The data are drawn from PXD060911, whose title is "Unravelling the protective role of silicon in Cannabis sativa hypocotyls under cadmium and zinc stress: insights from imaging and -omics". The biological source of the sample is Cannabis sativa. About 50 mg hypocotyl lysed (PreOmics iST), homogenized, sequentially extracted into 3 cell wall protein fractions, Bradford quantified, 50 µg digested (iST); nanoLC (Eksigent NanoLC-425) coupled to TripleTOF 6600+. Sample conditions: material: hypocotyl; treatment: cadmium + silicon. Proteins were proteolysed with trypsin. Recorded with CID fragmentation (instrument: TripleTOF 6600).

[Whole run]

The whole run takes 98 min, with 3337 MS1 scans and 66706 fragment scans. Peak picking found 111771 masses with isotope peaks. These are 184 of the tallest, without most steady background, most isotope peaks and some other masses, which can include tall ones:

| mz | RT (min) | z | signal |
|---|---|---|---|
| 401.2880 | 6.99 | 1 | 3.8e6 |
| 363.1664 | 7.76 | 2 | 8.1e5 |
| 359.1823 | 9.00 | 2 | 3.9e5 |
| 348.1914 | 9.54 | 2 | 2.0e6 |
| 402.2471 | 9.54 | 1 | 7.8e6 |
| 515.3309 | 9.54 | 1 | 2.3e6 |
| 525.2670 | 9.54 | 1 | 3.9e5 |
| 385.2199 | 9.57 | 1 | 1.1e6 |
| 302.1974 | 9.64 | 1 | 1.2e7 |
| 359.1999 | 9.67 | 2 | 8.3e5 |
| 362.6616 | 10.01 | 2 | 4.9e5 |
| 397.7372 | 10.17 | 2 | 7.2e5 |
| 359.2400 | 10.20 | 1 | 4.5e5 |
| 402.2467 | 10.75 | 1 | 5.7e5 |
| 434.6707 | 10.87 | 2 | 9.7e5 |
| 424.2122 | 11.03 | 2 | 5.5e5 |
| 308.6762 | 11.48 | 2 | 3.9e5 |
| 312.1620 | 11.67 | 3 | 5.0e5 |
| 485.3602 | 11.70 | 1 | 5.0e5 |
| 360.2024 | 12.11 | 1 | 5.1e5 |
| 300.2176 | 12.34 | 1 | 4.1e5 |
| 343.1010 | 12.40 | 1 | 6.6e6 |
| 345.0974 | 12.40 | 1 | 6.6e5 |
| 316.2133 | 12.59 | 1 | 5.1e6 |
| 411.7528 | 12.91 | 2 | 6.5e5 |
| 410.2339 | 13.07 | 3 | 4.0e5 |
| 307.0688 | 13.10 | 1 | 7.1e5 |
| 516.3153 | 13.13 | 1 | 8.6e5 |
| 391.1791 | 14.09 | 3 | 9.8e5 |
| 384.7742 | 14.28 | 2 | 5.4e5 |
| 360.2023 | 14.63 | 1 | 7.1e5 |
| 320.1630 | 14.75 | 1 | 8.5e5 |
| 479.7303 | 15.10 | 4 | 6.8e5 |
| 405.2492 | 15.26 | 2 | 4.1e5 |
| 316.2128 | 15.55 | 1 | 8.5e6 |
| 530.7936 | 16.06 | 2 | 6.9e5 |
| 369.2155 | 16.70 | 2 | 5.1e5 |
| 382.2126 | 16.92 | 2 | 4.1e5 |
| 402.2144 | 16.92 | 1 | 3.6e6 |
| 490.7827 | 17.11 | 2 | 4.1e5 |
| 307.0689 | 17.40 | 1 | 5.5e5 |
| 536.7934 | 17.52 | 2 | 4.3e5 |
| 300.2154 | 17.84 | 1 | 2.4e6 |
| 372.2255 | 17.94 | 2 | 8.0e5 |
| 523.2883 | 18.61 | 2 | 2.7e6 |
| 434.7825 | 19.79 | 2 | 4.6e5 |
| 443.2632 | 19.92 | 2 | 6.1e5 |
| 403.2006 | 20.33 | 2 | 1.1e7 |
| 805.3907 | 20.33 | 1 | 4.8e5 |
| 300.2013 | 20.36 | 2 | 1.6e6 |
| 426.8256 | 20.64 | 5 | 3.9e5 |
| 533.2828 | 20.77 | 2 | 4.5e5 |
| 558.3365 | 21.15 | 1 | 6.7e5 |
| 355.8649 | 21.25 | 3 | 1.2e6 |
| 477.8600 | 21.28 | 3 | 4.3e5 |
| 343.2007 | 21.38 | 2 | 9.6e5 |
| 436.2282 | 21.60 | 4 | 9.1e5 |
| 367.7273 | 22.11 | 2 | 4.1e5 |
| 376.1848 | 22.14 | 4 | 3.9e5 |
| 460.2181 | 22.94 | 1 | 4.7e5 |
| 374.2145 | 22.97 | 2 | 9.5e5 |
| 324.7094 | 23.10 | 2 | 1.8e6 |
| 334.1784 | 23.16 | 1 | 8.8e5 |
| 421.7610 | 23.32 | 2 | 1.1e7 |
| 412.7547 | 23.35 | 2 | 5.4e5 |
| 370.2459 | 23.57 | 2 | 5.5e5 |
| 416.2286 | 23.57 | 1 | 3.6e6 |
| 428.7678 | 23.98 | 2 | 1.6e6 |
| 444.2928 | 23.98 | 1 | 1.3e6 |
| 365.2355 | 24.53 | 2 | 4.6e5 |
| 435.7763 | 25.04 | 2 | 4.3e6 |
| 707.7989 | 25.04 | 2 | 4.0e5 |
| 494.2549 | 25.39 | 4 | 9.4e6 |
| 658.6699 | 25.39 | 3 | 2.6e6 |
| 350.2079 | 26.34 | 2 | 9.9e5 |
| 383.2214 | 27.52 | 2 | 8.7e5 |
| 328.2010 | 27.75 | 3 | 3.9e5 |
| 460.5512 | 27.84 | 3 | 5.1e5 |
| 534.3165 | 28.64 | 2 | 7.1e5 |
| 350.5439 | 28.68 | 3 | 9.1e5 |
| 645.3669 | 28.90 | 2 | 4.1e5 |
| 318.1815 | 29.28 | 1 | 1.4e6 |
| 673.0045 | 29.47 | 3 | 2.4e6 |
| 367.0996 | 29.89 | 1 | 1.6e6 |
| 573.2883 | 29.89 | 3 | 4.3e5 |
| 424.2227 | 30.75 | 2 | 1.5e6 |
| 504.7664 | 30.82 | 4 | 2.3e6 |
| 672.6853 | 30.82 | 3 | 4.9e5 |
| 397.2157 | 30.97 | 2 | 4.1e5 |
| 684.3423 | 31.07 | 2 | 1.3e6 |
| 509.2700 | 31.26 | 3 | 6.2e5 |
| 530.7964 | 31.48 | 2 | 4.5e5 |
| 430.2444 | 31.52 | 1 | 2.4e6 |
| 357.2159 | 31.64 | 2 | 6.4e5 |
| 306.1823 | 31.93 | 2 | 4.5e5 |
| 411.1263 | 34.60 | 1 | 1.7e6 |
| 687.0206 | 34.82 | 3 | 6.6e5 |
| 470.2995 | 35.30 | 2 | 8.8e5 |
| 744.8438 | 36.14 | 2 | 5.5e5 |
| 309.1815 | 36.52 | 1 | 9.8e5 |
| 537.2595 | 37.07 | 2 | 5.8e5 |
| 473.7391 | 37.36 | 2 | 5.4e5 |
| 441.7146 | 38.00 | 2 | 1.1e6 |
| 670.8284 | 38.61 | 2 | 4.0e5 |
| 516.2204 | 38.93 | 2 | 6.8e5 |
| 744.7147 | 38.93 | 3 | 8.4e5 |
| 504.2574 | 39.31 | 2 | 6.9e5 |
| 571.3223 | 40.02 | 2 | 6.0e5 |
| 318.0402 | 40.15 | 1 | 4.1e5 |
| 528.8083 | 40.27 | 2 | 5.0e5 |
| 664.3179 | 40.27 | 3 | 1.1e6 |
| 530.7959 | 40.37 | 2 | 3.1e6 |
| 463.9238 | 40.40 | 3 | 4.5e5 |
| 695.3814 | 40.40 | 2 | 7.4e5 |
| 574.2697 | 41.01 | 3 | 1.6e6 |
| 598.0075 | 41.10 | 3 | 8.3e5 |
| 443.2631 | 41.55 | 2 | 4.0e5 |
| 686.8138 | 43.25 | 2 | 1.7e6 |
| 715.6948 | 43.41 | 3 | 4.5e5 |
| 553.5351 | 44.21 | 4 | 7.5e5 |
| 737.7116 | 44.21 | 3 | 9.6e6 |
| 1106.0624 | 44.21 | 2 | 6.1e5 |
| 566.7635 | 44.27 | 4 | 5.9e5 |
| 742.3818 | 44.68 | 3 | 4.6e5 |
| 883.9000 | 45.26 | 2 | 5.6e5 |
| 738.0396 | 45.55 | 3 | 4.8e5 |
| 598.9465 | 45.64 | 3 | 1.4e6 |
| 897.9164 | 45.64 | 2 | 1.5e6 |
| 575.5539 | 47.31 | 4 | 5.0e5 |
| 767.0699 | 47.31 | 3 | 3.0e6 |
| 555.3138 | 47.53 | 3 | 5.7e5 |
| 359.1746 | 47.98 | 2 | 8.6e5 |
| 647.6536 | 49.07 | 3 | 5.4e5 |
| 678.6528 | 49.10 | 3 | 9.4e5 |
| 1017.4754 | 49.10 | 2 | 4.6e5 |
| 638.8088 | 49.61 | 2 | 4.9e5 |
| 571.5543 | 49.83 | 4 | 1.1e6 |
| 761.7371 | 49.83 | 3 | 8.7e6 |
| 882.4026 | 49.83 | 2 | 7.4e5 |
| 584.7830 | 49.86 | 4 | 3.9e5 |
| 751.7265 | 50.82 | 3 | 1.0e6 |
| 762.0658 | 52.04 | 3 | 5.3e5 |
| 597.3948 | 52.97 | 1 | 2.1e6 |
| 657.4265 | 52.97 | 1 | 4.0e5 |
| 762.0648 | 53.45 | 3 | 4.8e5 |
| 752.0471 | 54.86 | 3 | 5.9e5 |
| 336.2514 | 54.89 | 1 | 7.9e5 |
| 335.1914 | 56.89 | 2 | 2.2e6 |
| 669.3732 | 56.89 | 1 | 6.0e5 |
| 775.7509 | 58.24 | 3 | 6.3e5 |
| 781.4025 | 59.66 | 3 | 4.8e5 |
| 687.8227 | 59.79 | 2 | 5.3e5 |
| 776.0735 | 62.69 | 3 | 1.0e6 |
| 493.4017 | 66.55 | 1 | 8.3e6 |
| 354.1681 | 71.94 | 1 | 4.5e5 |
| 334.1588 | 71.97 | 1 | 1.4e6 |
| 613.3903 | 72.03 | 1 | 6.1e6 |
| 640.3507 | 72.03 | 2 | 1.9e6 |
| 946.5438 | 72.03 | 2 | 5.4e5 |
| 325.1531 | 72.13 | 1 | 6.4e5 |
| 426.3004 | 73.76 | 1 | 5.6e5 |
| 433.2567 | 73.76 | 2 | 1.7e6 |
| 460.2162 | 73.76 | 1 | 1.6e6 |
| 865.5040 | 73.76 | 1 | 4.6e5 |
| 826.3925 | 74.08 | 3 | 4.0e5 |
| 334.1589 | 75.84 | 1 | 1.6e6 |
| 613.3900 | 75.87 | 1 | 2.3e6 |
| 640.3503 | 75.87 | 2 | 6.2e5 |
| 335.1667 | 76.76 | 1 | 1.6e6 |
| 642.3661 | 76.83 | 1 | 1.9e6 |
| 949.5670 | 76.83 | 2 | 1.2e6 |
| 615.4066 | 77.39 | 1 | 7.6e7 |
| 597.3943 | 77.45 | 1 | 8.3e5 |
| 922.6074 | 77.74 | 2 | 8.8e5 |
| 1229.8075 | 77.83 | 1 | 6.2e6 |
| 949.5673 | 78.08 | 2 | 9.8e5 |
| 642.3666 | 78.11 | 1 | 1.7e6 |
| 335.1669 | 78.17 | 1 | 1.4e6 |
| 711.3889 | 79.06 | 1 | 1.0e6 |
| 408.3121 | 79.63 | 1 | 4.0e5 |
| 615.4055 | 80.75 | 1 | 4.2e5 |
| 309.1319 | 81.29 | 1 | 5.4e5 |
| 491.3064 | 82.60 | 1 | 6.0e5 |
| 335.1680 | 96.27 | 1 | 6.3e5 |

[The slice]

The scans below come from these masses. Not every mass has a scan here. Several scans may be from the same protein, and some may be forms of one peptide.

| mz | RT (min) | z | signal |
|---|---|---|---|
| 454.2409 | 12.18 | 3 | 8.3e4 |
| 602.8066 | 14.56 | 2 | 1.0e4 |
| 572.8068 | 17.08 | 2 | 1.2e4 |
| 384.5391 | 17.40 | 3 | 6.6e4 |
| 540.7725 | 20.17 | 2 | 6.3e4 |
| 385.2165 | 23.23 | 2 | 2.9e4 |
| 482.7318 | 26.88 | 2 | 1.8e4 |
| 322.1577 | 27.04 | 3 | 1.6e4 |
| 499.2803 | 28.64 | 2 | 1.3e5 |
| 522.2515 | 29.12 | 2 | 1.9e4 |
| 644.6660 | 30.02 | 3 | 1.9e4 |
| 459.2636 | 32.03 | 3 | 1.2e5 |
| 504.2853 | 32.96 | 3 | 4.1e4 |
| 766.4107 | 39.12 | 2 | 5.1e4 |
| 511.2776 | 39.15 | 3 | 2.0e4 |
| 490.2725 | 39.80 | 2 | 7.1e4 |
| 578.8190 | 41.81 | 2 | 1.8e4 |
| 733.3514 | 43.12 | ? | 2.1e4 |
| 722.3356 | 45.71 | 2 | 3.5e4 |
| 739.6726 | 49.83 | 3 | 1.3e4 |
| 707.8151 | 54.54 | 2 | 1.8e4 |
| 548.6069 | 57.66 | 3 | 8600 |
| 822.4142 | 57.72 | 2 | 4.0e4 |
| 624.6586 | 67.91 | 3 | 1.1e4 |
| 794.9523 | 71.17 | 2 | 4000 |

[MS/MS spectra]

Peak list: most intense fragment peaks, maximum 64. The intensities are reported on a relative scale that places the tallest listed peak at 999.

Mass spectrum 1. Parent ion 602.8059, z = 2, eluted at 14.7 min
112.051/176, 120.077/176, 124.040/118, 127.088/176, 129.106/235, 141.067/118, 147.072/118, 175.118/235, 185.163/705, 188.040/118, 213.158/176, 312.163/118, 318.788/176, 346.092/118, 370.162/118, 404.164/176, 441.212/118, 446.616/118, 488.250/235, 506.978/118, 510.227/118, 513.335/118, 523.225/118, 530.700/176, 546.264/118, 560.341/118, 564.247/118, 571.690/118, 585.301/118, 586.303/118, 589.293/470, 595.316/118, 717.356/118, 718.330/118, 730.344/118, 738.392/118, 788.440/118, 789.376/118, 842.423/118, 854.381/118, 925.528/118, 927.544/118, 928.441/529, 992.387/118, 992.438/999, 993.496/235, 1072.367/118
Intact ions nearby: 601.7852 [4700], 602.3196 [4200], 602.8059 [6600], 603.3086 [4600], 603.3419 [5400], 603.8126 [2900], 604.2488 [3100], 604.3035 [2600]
Best match: LVGM[Oxidation]AQTTPDR
Confidence: very high, 99%
Peak annotations: 175.118 [y_1]; 185.163 [a_2]; 213.158 [b_2]; 488.250 [b_5]; 546.264 [y_10^2]; 589.293 [y_5]; 717.356 [b_7]; 928.441 [y_9-CH4SO]; 992.438 [y_9]

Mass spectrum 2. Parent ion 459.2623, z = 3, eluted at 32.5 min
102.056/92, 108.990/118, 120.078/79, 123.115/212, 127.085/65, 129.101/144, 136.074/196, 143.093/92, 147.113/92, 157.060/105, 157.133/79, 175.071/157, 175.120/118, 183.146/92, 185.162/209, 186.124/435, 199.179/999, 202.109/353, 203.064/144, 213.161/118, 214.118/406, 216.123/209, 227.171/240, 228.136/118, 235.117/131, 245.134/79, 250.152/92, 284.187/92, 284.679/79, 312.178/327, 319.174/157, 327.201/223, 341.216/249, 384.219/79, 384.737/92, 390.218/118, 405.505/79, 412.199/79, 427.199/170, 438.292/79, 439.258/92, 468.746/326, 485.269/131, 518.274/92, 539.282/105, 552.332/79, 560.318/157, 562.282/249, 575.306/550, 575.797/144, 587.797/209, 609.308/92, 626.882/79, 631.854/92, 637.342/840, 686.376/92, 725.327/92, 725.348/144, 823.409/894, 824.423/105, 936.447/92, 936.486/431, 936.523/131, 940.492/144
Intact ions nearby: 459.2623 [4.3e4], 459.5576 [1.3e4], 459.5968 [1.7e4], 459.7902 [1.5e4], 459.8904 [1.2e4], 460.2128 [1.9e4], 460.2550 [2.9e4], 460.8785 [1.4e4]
Best match: IINVIGEPIDHR
Confidence: very high, 99%
Peak annotations: 102.056 [imm(E)]; 175.120 [y_1]; 185.162 [internal VI-CO]; 186.124 [internal NV-CO]; 199.179 [a_2]; 213.161 [internal VI]; 214.118 [internal NV]; 227.171 [b_2]; 312.178 [y_2]; 319.174 [y_5^2]; 327.201 [internal INV]; 341.216 [b_3]; 412.199 [y_7^2]; 427.199 [y_3]; 468.746 [y_8^2]; 518.274 [y_9^2]; 575.306 [y_10^2]; 631.854 [y_11^2]; 637.342 [y_5]; 823.409 [y_7]; 936.486 [y_8]

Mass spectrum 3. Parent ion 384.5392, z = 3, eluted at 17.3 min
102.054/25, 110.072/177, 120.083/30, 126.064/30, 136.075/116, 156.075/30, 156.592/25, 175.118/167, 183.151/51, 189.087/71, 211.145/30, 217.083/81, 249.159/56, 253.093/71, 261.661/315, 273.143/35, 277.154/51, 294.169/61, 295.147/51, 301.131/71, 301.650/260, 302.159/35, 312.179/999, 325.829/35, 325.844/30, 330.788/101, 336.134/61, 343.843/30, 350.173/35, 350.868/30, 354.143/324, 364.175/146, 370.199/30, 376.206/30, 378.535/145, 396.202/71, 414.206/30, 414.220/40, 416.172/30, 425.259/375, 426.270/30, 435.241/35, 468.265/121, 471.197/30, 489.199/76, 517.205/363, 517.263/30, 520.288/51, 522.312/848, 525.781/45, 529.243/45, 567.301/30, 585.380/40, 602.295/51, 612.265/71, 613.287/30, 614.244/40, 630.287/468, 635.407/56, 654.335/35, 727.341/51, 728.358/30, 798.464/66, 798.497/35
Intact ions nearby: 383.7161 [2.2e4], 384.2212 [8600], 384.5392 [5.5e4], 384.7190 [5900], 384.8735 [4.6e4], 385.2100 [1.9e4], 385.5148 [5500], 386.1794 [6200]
Best match: TDHYLPIHR
Confidence: very high, 99%
Peak annotations: 110.072 [imm(H)]; 136.075 [imm(Y)]; 156.592 [y_2^2]; 175.118 [y_1]; 183.151 [internal LP-CO]; 189.087 [a_2]; 211.145 [internal LP]; 217.083 [b_2]; 249.159 [internal YL-CO]; 253.093 [internal DH]; 261.661 [y_4^2]; 277.154 [internal YL]; 294.169 [y_2-H2O]; 295.147 [y_2-NH3]; 301.131 [internal HY]; 312.179 [y_2]; 336.134 [b_3-H2O]; 354.143 [b_3]; 364.175 [b_6^2]; 378.535 [precursor-H2O^3]; 425.259 [y_3]; 468.265 [y_7^2]; 517.205 [b_4]; 517.263 [y_8-NH3^2]; 522.312 [y_4]; 525.781 [y_8^2]; 529.243 [internal DHYL]; 602.295 [a_5]; 630.287 [b_5]; 635.407 [y_5]; 727.341 [b_6]; 798.464 [y_6]

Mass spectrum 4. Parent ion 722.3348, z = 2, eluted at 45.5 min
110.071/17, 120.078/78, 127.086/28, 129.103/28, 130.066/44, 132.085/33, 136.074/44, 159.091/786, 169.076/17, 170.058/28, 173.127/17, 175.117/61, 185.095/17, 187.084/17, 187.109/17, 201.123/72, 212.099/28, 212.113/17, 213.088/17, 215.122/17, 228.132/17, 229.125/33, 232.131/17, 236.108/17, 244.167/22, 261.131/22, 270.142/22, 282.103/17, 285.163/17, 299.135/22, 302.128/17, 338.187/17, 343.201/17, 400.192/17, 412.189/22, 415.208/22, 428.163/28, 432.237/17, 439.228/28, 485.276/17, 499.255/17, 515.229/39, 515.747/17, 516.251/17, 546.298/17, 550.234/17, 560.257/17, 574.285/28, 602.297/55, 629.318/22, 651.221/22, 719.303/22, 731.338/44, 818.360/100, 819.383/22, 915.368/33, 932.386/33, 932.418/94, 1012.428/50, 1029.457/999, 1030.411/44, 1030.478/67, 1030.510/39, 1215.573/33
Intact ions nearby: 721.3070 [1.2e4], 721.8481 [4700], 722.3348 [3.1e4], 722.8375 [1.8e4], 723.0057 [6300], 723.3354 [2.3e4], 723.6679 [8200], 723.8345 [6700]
Best match: DLWPNSEYTYR
Confidence: very high, 98%
Peak annotations: 136.074 [imm(Y)]; 159.091 [imm(W)]; 175.117 [y_1]; 201.123 [a_2]; 299.135 [internal PNS]; 338.187 [y_2]; 439.228 [y_3]; 515.229 [y_8^2]; 602.297 [y_4]; 731.338 [y_5]; 818.360 [y_6]; 915.368 [y_7-NH3]; 932.418 [y_7]; 1012.428 [y_8-NH3]; 1029.457 [y_8]

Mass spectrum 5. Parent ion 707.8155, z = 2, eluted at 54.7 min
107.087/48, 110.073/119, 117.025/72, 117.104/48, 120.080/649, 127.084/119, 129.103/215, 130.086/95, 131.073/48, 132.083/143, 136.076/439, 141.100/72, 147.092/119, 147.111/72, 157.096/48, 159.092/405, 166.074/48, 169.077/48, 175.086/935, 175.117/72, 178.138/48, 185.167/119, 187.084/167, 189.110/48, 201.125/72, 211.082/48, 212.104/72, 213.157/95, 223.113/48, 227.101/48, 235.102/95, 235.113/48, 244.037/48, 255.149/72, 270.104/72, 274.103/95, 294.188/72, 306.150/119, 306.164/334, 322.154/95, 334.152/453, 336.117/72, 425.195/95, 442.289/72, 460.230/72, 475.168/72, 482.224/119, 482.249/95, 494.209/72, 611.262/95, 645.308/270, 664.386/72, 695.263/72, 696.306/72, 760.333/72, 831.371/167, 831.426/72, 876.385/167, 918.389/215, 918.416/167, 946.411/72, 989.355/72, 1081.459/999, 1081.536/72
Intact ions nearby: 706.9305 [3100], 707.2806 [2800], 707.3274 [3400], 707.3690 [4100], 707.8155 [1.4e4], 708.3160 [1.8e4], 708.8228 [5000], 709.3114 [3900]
Best match: FWYSADYGMFK
Confidence: very high, 99%
Peak annotations: 120.080 [imm(F)]; 129.103 [y_1-H2O]; 130.086 [y_1-NH3]; 136.076 [imm(Y)]; 147.111 [y_1]; 159.092 [imm(W)]; 274.103 [internal SAD]; 306.164 [a_2]; 334.152 [b_2]; 336.117 [internal DYG]; 482.249 [y_4]; 645.308 [y_5]; 760.333 [y_6]; 831.371 [y_7]; 918.416 [y_8]; 1081.459 [y_9]

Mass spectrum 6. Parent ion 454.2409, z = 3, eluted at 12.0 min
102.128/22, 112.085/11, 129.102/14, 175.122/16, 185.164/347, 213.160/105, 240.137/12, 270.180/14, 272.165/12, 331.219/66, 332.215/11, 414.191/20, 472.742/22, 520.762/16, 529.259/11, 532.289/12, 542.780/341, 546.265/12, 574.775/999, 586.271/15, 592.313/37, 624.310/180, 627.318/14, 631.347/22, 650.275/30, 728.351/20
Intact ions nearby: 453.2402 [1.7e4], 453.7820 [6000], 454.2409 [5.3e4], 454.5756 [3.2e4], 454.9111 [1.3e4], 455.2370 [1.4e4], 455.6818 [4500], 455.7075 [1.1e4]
Relative to scan 1, this peptide measures about 156.10 Da heavier. Recurring here: that scan's b_2. Moved by the same mass, divided by the ion's charge: that scan's y_1 to 331.219 (y_2 here), y_10^2 to 624.310 (y_11^2 here).
Best match: LVGM[Oxidation]AQTTPDRR
Confidence: very high, 99%
Peak annotations: 112.085 [imm(R-NH3)]; 185.164 [a_2]; 213.160 [b_2]; 270.180 [b_3]; 331.219 [y_2]; 542.780 [y_10-CH4SO^2]; 546.265 [y_9^2]; 574.775 [y_10^2]; 592.313 [y_11-CH4SO^2]; 624.310 [y_11^2]; 627.318 [y_5-NH3]

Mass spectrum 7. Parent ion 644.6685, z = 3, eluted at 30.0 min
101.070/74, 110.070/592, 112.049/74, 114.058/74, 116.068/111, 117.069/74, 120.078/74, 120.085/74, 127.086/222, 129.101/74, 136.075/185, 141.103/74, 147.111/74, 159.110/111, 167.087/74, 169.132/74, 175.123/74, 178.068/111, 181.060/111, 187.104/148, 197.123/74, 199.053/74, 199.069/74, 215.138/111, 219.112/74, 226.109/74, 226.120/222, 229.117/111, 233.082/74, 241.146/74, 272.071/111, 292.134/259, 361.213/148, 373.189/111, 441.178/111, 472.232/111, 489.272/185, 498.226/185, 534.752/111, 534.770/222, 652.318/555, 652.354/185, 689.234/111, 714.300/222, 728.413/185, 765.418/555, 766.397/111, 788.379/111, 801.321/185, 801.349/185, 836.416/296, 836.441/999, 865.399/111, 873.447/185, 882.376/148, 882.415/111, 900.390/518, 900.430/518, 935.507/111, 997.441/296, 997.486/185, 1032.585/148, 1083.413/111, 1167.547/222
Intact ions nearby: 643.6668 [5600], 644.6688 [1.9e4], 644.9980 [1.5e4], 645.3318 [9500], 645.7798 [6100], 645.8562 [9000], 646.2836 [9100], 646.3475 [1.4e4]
Best match: VSSSVHSTDPVALYQVDK
Confidence: very high, 99%
Peak annotations: 101.070 [imm(Q)]; 110.070 [imm(H)]; 129.101 [y_1-H2O]; 136.075 [imm(Y)]; 147.111 [y_1]; 159.110 [a_2]; 187.104 [b_2]; 361.213 [y_3]; 472.232 [y_4-NH3]; 489.272 [y_4]; 652.318 [y_5]; 765.418 [y_6]; 836.441 [y_7]; 873.447 [y_16^2]; 882.376 [b_9-H2O]; 900.390 [b_9]; 935.507 [y_8]; 997.441 [b_10]; 1032.585 [y_9]; 1167.547 [b_12]

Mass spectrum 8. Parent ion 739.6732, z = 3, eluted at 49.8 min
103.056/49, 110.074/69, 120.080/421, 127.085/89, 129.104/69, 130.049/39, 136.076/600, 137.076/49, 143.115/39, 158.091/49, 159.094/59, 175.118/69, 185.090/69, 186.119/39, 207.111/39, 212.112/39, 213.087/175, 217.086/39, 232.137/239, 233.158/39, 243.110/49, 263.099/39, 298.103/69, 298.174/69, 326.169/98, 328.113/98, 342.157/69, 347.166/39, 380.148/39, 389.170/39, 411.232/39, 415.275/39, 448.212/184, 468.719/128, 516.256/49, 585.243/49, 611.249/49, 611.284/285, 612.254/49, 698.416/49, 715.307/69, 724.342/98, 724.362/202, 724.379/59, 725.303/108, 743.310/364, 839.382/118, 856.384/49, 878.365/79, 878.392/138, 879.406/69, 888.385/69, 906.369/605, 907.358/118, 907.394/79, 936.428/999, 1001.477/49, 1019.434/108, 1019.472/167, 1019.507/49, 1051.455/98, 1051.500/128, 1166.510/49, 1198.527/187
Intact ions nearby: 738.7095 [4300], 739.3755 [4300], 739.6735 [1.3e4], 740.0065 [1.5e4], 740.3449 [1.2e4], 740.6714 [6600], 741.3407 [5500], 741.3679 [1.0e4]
Best match: FGHGEGSAYLFDPDIYTDGR
Confidence: very high, 99%
Peak annotations: 110.074 [imm(H)]; 120.080 [imm(F)]; 136.076 [imm(Y)]; 158.091 [y_1-NH3]; 175.118 [y_1]; 185.090 [internal DP-CO]; 213.087 [internal DP]; 232.137 [y_2]; 263.099 [internal FD]; 326.169 [internal PDI]; 328.113 [internal DPD]; 342.157 [b_3]; 347.166 [y_3]; 448.212 [y_4]; 468.719 [y_8^2]; 585.243 [b_6]; 611.284 [y_5]; 715.307 [a_8]; 724.362 [y_6]; 725.303 [b_8-H2O]; 743.310 [b_8]; 839.382 [y_7]; 906.369 [b_9]; 936.428 [y_8]; 1019.472 [b_10]; 1051.455 [y_9]; 1166.510 [b_11]; 1198.527 [y_10]

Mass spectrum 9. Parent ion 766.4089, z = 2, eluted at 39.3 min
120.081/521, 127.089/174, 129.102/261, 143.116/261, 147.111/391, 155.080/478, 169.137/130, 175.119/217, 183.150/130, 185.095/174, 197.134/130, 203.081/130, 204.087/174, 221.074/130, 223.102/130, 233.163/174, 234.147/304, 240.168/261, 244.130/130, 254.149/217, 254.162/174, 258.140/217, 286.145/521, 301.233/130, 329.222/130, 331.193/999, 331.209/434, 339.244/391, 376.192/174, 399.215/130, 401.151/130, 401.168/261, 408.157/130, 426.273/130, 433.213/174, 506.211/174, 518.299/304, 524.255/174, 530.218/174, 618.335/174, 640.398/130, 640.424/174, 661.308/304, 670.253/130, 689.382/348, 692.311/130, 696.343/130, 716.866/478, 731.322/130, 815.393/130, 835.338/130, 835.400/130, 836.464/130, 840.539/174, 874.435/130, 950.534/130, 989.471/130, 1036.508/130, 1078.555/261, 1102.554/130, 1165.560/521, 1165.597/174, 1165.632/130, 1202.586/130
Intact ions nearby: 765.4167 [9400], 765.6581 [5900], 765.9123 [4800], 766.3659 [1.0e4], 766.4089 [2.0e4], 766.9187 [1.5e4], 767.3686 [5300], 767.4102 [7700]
Best match: VPGISQNFASSLPSK
Confidence: high, 90%
Peak annotations: 120.081 [imm(F)]; 129.102 [y_1-H2O]; 147.111 [y_1]; 234.147 [y_2]; 254.149 [b_3]; 331.193 [y_3]; 426.273 [y_4-H2O]; 618.335 [y_6]; 689.382 [y_7]; 716.866 [y_14^2]; 836.464 [y_8]; 1078.555 [y_10]; 1165.597 [y_11]

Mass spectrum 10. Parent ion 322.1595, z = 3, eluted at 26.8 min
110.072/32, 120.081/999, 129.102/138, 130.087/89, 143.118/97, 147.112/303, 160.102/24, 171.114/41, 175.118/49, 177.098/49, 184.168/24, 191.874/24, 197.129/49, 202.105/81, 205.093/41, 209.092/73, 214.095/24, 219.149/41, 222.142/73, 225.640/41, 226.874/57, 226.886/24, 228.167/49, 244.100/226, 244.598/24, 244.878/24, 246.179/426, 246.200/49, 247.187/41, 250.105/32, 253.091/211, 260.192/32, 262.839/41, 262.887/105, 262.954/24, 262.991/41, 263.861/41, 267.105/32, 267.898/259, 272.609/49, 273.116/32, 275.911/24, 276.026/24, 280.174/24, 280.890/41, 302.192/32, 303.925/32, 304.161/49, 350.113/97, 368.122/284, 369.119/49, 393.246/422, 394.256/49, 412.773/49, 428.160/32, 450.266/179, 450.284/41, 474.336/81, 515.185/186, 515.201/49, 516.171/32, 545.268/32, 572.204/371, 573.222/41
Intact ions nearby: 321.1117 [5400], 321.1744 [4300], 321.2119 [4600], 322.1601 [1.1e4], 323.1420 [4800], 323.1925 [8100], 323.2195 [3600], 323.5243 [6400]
Best match: DHDFGFVK
Confidence: very high, 98%
Peak annotations: 110.072 [imm(H)]; 120.081 [imm(F)]; 129.102 [y_1-H2O]; 130.087 [y_1-NH3]; 147.112 [y_1]; 197.129 [y_3^2]; 225.640 [y_4^2]; 228.167 [y_2-H2O]; 246.179 [y_2]; 253.091 [b_2]; 304.161 [internal GFV]; 350.113 [b_3-H2O]; 368.122 [b_3]; 393.246 [y_3]; 450.266 [y_4]; 515.185 [b_4]; 572.204 [b_5]

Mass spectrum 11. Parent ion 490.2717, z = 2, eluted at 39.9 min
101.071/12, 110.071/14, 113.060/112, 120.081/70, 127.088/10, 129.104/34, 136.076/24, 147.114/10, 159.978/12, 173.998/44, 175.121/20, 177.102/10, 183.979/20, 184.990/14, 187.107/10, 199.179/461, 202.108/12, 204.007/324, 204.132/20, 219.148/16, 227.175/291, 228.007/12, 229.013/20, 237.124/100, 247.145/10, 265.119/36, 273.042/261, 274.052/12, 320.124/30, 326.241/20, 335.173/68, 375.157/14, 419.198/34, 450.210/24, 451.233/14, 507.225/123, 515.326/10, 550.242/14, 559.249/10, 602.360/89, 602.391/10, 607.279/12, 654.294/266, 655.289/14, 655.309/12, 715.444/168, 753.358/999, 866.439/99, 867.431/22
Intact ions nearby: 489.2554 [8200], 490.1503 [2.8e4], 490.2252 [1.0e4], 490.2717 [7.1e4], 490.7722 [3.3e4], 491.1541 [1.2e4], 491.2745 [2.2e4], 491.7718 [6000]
Best match: IIVFGDMGK
Confidence: very high, 99%
Peak annotations: 120.081 [imm(F)]; 129.104 [y_1-H2O]; 147.114 [y_1]; 187.107 [y_2-NH3]; 199.179 [a_2]; 204.132 [y_2]; 219.148 [internal VF-CO]; 227.175 [b_2]; 247.145 [internal VF]; 320.124 [internal FGD]; 326.241 [b_3]; 335.173 [y_3]; 450.210 [y_4]; 507.225 [y_5]; 654.294 [y_6]; 753.358 [y_7]; 866.439 [y_8]

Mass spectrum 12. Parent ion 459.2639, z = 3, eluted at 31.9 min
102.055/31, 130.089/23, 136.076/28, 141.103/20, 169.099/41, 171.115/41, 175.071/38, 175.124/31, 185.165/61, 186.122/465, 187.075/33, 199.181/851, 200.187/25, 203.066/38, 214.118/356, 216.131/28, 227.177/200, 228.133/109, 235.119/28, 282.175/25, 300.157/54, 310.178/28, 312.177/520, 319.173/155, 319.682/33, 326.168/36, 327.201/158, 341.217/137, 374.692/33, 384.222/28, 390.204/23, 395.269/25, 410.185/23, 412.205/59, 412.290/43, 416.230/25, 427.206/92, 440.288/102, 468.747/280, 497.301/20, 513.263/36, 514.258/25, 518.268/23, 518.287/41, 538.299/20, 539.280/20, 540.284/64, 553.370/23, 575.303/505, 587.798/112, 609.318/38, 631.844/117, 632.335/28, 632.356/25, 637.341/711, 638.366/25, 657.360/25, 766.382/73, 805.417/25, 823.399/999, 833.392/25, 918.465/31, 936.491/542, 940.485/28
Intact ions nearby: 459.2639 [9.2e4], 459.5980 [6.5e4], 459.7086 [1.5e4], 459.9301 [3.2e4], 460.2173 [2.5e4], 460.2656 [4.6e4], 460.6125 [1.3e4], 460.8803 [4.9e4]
The same precursor as scan 2. Recurring here: that scan's y_5^2, y_7, y_7^2, y_8, y_8^2, y_9^2, y_10^2 and y_11^2.
Best match: IINVIGEPIDHR
Confidence: very high, 99%
Peak annotations: 102.055 [imm(E)]; 186.122 [internal NV-CO]; 199.181 [a_2]; 214.118 [internal NV]; 227.177 [b_2]; 228.133 [internal IN]; 300.157 [internal IGE]; 312.177 [y_2]; 319.173 [y_5^2]; 327.201 [internal INV]; 341.217 [b_3]; 374.692 [y_6-H2O^2]; 384.222 [internal NVIG]; 412.205 [y_7^2]; 412.290 [a_4]; 427.206 [y_3]; 440.288 [b_4]; 468.747 [y_8^2]; 518.287 [y_9^2]; 540.284 [y_4]; 553.370 [b_5]; 575.303 [y_10^2]; 631.844 [y_11^2]; 637.341 [y_5]; 766.382 [y_6]; 823.399 [y_7]; 918.465 [y_8-H2O]; 936.491 [y_8]

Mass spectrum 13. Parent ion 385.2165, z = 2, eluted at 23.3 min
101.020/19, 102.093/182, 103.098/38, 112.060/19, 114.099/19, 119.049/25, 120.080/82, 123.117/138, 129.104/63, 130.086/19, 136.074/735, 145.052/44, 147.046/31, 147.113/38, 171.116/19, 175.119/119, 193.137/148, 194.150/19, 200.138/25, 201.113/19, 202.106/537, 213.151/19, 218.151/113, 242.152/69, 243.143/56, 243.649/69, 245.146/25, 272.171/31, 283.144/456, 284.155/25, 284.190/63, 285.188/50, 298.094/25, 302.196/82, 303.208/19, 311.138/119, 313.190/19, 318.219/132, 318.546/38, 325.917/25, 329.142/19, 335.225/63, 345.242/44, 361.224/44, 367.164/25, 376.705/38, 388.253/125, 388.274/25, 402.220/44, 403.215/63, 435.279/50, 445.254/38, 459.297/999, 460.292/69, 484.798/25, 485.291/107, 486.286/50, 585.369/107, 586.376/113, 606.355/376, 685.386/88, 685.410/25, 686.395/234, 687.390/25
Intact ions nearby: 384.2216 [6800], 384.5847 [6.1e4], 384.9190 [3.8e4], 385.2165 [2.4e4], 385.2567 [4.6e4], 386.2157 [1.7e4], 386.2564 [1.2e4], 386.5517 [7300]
Best match: YFAGIAK
Confidence: very high, 98%
Peak annotations: 120.080 [imm(F)]; 130.086 [y_1-NH3]; 136.074 [imm(Y)]; 147.113 [y_1]; 200.138 [y_2-H2O]; 218.151 [y_2]; 242.152 [internal AGI]; 283.144 [a_2]; 311.138 [b_2]; 376.705 [precursor-NH3^2]; 388.253 [y_4]; 459.297 [y_5]; 606.355 [y_6]

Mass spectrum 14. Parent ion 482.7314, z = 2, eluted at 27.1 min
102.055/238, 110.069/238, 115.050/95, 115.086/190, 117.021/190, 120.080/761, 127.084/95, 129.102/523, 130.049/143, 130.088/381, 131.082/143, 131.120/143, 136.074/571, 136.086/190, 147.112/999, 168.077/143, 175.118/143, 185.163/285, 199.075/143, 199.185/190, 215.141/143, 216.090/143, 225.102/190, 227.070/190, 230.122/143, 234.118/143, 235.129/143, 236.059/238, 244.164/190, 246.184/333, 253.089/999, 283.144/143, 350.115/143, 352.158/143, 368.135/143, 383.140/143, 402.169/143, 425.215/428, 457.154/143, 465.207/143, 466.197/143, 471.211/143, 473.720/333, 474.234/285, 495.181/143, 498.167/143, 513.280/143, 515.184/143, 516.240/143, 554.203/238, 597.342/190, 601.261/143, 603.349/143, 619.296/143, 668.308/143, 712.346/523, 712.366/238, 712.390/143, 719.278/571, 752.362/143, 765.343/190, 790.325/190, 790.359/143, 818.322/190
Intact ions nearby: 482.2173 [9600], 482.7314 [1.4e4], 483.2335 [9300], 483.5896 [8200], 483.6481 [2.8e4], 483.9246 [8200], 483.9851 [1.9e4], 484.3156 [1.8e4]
Same neutral mass as scan 10, at another charge and at about the same time. The peaks in common include that scan's b_2, b_4, y_1 and y_2.
Best match: DHDFGFVK
Confidence: very high, 98%
Peak annotations: 110.069 [imm(H)]; 120.080 [imm(F)]; 129.102 [y_1-H2O]; 130.088 [y_1-NH3]; 147.112 [y_1]; 225.102 [a_2]; 246.184 [y_2]; 253.089 [b_2]; 350.115 [b_3-H2O]; 425.215 [y_7^2]; 473.720 [precursor-H2O^2]; 515.184 [b_4]; 554.203 [b_5-H2O]; 597.342 [y_5]; 712.366 [y_6]; 719.278 [b_6]

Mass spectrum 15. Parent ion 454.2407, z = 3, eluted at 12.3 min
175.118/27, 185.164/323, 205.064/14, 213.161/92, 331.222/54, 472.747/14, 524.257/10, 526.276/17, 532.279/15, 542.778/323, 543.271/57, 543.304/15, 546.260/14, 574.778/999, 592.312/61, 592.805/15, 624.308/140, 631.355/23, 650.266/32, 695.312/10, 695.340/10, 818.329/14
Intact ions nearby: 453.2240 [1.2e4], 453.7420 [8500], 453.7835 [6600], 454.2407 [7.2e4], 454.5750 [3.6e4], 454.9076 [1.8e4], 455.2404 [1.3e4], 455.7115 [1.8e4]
Same precursor as scan 6 and at about the same time. Shared peaks include scan 6's b_2, y_2, y_9^2, y_10^2 and y_11^2.
Best match: LVGM[Oxidation]AQTTPDRR
Confidence: very high, 99%
Peak annotations: 175.118 [y_1]; 185.164 [a_2]; 205.064 [internal GM[Oxidation]]; 213.161 [b_2]; 331.222 [y_2]; 472.747 [y_8^2]; 526.276 [y_4-NH3]; 542.778 [y_10-CH4SO^2]; 543.304 [y_4]; 546.260 [y_9^2]; 574.778 [y_10^2]; 592.312 [y_11-CH4SO^2]; 624.308 [y_11^2]

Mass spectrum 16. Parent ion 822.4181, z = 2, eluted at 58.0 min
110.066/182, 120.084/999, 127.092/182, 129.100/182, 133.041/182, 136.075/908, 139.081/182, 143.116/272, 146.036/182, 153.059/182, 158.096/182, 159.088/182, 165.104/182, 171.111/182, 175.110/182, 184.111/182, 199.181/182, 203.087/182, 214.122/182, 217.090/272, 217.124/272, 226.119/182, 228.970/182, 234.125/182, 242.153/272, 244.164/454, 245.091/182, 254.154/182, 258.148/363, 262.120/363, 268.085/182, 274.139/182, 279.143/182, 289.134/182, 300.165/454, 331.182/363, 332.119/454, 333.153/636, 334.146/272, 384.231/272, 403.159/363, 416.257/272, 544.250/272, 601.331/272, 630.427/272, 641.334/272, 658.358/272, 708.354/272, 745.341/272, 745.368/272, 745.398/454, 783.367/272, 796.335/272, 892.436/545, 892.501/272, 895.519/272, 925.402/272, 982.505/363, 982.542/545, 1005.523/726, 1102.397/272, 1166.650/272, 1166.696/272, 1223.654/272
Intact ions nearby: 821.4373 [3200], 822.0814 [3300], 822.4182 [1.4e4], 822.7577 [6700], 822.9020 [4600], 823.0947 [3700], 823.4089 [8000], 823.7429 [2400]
Best match: ADFSFALFSGGVSNPK
Confidence: very high, 99%
Peak annotations: 214.122 [internal GGV]; 244.164 [y_2]; 334.146 [b_3]; 403.159 [b_4-H2O]; 601.331 [y_6]; 641.334 [y_7-NH3]; 658.358 [y_7]; 745.398 [y_8]; 892.436 [y_9]; 1005.523 [y_10]; 1223.654 [y_12]

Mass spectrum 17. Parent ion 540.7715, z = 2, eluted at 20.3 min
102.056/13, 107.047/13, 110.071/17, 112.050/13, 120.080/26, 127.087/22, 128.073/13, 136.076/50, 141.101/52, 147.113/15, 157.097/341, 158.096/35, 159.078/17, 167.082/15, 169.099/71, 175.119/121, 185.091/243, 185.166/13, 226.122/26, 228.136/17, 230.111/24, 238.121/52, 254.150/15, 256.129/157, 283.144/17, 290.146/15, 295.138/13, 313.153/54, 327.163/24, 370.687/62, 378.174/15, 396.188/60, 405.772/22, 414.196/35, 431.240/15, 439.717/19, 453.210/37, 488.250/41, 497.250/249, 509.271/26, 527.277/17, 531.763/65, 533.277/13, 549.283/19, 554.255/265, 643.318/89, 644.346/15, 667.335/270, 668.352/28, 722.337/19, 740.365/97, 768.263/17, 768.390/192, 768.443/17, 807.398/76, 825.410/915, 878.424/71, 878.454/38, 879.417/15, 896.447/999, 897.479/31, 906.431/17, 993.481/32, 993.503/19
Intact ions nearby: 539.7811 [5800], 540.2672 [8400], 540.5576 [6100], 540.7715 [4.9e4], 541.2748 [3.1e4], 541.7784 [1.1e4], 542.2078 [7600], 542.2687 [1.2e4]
Best match: SPAGTLTYDR
Confidence: very high, 99%
Peak annotations: 136.076 [imm(Y)]; 141.101 [internal PA-CO]; 157.097 [a_2]; 159.078 [internal GT]; 167.082 [b_2-H2O]; 169.099 [internal PA]; 175.119 [y_1]; 185.091 [b_2]; 228.136 [a_3]; 230.111 [internal AGT]; 238.121 [b_3-H2O]; 256.129 [b_3]; 290.146 [y_2]; 295.138 [b_4-H2O]; 313.153 [b_4]; 396.188 [b_5-H2O]; 414.196 [b_5]; 439.717 [y_8-H2O^2]; 453.210 [y_3]; 488.250 [y_9-H2O^2]; 497.250 [y_9^2]; 509.271 [b_6-H2O]; 527.277 [b_6]; 531.763 [precursor-H2O^2]; 554.255 [y_4]; 667.335 [y_5]; 768.390 [y_6]; 807.398 [y_7-H2O]; 825.410 [y_7]; 878.424 [y_8-H2O]; 879.417 [y_8-NH3]; 896.447 [y_8]; 906.431 [b_9]; 993.503 [y_9]

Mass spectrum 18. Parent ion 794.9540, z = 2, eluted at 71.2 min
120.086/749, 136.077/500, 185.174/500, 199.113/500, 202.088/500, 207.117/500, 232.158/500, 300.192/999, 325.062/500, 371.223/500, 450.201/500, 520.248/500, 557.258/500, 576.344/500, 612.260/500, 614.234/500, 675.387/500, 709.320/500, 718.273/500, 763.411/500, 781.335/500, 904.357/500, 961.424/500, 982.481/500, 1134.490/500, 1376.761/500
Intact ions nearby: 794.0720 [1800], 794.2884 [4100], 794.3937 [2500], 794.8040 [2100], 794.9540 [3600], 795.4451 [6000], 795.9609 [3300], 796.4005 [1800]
Best match: LVSISDVLSVFANPK
Confidence: very low, 30%
Peak annotations: 300.192 [b_3]; 675.387 [y_6]; 1376.761 [y_13]

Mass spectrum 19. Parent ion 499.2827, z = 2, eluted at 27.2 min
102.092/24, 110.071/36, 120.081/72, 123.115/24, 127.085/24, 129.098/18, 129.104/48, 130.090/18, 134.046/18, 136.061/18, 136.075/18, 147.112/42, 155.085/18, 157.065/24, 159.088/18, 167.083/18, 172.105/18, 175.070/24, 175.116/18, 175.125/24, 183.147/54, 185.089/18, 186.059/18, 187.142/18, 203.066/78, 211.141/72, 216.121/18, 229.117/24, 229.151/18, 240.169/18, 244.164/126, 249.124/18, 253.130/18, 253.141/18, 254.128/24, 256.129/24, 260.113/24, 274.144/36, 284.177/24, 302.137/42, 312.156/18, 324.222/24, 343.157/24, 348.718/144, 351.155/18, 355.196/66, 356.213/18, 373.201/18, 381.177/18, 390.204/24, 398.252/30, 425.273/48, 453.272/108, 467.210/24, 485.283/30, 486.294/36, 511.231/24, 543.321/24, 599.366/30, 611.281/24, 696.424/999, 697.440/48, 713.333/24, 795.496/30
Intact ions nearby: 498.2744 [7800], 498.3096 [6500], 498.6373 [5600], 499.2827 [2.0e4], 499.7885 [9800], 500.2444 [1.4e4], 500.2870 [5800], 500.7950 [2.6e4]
Best match: SDVPIIEPK
Confidence: very high, 99%
Peak annotations: 147.112 [y_1]; 175.070 [a_2]; 203.066 [b_2]; 244.164 [y_2]; 274.144 [a_3]; 302.137 [b_3]; 312.156 [internal DVP]; 348.718 [y_6^2]; 355.196 [y_3-H2O]; 373.201 [y_3]; 381.177 [b_4-H2O]; 398.252 [y_7^2]; 453.272 [internal PIIE]; 486.294 [y_4]; 599.366 [y_5]; 696.424 [y_6]; 795.496 [y_7]

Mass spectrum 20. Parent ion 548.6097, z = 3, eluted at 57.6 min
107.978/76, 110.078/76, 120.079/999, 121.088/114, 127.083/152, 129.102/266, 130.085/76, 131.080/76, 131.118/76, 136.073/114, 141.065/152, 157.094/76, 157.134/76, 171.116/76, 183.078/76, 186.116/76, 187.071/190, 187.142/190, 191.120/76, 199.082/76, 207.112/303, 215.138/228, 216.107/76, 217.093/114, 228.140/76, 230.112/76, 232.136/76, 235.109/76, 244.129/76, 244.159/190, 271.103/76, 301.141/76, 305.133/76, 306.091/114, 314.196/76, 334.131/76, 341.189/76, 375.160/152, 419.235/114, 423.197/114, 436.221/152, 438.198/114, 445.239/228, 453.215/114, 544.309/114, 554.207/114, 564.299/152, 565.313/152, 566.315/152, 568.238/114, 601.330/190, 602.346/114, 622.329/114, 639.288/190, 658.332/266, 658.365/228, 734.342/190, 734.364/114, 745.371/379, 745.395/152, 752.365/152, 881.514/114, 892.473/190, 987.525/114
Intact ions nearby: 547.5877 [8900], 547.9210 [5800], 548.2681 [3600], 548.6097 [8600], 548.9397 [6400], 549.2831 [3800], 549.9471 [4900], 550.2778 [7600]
Same neutral mass as scan 16, at another charge and at about the same time. Shared peaks include scan 16's y_6, y_7 and y_8.
Best match: ADFSFALFSGGVSNPK
Confidence: very high, 99%
Peak annotations: 120.079 [imm(F)]; 129.102 [y_1-H2O]; 130.085 [y_1-NH3]; 187.071 [b_2]; 244.129 [internal GVS]; 445.239 [y_4]; 453.215 [internal FSFA]; 544.309 [y_5]; 568.238 [b_5]; 601.330 [y_6]; 639.288 [b_6]; 658.365 [y_7]; 734.342 [b_7-H2O]; 745.395 [y_8]; 752.365 [b_7]; 987.525 [y_10-H2O]

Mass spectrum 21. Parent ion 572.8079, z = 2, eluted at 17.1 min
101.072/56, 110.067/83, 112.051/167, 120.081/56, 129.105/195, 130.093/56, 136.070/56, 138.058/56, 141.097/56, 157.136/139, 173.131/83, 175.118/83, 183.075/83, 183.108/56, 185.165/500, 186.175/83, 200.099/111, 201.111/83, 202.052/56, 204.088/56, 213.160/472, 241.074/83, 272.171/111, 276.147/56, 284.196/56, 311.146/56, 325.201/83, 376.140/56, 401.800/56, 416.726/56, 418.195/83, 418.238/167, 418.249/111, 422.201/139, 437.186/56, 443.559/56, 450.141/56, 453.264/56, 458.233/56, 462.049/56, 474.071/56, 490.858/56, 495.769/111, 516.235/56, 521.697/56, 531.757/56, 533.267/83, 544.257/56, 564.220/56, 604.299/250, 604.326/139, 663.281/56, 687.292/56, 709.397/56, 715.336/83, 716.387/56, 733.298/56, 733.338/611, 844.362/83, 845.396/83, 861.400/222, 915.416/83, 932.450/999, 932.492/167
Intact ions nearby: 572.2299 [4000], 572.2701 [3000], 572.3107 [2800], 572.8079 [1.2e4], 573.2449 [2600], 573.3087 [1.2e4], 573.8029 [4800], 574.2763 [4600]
Best match: VLAQEADGSVR
Confidence: very high, 99%
Peak annotations: 101.072 [imm(Q)]; 175.118 [y_1]; 185.165 [a_2]; 213.160 [b_2]; 284.196 [b_3]; 418.238 [y_4]; 422.201 [y_8-H2O^2]; 516.235 [y_5-NH3]; 533.267 [y_5]; 604.299 [y_6]; 715.336 [y_7-H2O]; 733.338 [y_7]; 861.400 [y_8]; 915.416 [y_9-NH3]; 932.450 [y_9]

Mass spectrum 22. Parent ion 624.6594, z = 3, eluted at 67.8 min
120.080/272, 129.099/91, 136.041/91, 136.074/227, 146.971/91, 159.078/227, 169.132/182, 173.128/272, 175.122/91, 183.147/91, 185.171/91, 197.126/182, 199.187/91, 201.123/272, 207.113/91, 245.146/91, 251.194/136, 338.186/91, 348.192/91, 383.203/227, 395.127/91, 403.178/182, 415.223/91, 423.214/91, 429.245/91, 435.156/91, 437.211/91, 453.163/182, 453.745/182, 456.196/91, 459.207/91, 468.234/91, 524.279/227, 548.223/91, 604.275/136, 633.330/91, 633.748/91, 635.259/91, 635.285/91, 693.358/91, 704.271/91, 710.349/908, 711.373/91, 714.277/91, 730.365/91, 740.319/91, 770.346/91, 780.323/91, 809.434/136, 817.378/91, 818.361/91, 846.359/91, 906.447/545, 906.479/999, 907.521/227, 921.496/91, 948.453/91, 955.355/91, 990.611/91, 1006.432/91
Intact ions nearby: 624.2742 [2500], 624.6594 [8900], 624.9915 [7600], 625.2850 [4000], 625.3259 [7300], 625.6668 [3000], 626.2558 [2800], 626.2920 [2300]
Best match: SLSDYSSLIPVWSVYR
Confidence: very high, 99%
Peak annotations: 136.074 [imm(Y)]; 173.128 [a_2]; 175.122 [y_1]; 201.123 [b_2]; 338.186 [y_2]; 403.178 [b_4]; 453.163 [internal SDYS]; 453.745 [y_7^2]; 524.279 [y_4]; 635.259 [b_6-H2O]; 710.349 [y_5]; 740.319 [b_7]; 809.434 [y_6]; 906.479 [y_7]; 948.453 [b_9-H2O]

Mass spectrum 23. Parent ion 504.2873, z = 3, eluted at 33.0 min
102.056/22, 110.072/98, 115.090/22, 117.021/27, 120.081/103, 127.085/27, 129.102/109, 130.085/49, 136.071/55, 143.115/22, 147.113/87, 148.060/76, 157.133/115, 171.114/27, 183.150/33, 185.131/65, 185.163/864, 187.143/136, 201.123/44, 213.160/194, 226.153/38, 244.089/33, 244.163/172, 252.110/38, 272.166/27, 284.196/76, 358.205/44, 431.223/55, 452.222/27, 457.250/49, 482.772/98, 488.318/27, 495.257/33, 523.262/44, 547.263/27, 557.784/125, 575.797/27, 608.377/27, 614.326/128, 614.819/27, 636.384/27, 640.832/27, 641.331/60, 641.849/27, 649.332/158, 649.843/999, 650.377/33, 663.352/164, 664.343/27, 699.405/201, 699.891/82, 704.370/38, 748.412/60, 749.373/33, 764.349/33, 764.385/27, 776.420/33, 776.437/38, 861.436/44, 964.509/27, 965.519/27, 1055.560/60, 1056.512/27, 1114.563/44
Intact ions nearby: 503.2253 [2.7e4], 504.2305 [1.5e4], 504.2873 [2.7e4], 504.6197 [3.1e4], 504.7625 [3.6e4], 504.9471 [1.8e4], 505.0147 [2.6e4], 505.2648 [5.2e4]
Best match: LVAISNHISFANPK
Confidence: very high, 99%
Peak annotations: 110.072 [imm(H)]; 120.081 [imm(F)]; 129.102 [y_1-H2O]; 130.085 [y_1-NH3]; 147.113 [y_1]; 171.114 [internal VA]; 185.163 [a_2]; 201.123 [internal IS]; 213.160 [b_2]; 226.153 [y_2-H2O]; 244.163 [y_2]; 252.110 [internal NH]; 284.196 [b_3]; 358.205 [y_3]; 452.222 [internal ISNH]; 457.250 [y_8^2]; 557.784 [y_10^2]; 614.326 [y_11^2]; 640.832 [y_12-H2O^2]; 641.331 [y_12-NH3^2]; 649.843 [y_12^2]; 663.352 [y_6]; 776.437 [y_7]; 1114.563 [y_10]

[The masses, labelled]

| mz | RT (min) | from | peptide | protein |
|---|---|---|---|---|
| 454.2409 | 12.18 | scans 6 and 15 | LVGM[Oxidation]AQTTPDRR | Non-specific lipid-transfer protein (A0A7J6HF70) |
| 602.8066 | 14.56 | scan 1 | LVGM[Oxidation]AQTTPDR | Non-specific lipid-transfer protein (A0A7J6HF70) |
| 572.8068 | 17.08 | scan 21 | VLAQEADGSVR | FAS1 domain-containing protein (A0A7J6FK97) |
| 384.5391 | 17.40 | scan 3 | TDHYLPIHR | ATP synthase subunit beta (A0A7J6DXU4) |
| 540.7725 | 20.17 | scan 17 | SPAGTLTYDR | Purple acid phosphatase (A0A7J6HK93) |
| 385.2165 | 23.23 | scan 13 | YFAGIAK | NAD(P)H dehydrogenase (quinone) (A0AB40E843) |
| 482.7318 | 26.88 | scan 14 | DHDFGFVK | Purple acid phosphatase (A0A7J6HK93) |
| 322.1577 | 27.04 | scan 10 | DHDFGFVK | Purple acid phosphatase (A0A7J6HK93) |
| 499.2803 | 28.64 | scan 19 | SDVPIIEPK | NAD(P)H dehydrogenase (quinone) (A0AB40E843) |
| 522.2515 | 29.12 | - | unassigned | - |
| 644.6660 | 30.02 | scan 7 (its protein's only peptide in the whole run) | VSSSVHSTDPVALYQVDK | FAS1 domain-containing protein (A0ABZ3NP03) (rests on one peptide) |
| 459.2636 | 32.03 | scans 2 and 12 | IINVIGEPIDHR | ATP synthase subunit beta (A0A7J6DXU4) |
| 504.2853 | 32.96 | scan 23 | LVAISNHISFANPK | Purple acid phosphatase (A0A7J6HK93) |
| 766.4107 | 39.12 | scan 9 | VPGISQNFASSLPSK | Non-specific lipid-transfer protein (A0A7J6HF70) |
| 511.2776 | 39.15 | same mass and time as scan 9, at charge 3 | VPGISQNFASSLPSK | Non-specific lipid-transfer protein (A0A7J6HF70) |
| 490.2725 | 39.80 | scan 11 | IIVFGDMGK | Purple acid phosphatase (A0A7J6HK93) |
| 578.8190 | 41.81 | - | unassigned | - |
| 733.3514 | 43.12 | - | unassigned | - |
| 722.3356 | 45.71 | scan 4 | DLWPNSEYTYR | Purple acid phosphatase (A0A7J6HK93) |
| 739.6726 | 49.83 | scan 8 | FGHGEGSAYLFDPDIYTDGR | FAS1 domain-containing protein (A0A7J6FK97) |
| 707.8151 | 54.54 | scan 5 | FWYSADYGMFK | Purple acid phosphatase (A0A7J6HK93) |
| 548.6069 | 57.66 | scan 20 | ADFSFALFSGGVSNPK | Purple acid phosphatase (A0A7J6HK93) |
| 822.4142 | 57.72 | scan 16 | ADFSFALFSGGVSNPK | Purple acid phosphatase (A0A7J6HK93) |
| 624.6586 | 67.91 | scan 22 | SLSDYSSLIPVWSVYR | Purple acid phosphatase (A0A7J6HK93) |
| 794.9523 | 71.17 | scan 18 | LVSISDVLSVFANPK (only a guess) | a variant or close relative of Purple acid phosphatase (A0A7J6HK93), if the peptide is right |

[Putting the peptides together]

- Scans 1, 6, 9 and 15: 3 peptides of Non-specific lipid-transfer protein (G4B88_025925, A0A7J6HF70). These scans cover residues 60-71 and 84-98 of its 1110 residues.
- Scans 2, 3 and 12: 2 peptides of ATP synthase subunit beta (F8388_021670, A0A7J6DXU4). These scans cover residues 168-179 and 184-192 of its 817 residues.
- Scans 4, 5, 10, 11, 14, 16, 17, 20, 22 and 23: 8 peptides of Purple acid phosphatase (G4B88_017978, A0A7J6HK93). These scans cover residues 155-184, 229-238, 264-274, 307-315, 424-434 and 557-580 of its 1270 residues. Scan 18 may belong here too.
- Scans 8 and 21: 2 peptides of FAS1 domain-containing protein (G4B88_002976, A0A7J6FK97). These scans cover residues 438-468 of its 556 residues.
- Scans 13 and 19: 2 peptides of NAD(P)H dehydrogenase (quinone) (LOC115707421, A0AB40E843). These scans cover residues 58-66 and 191-197 of its 203 residues.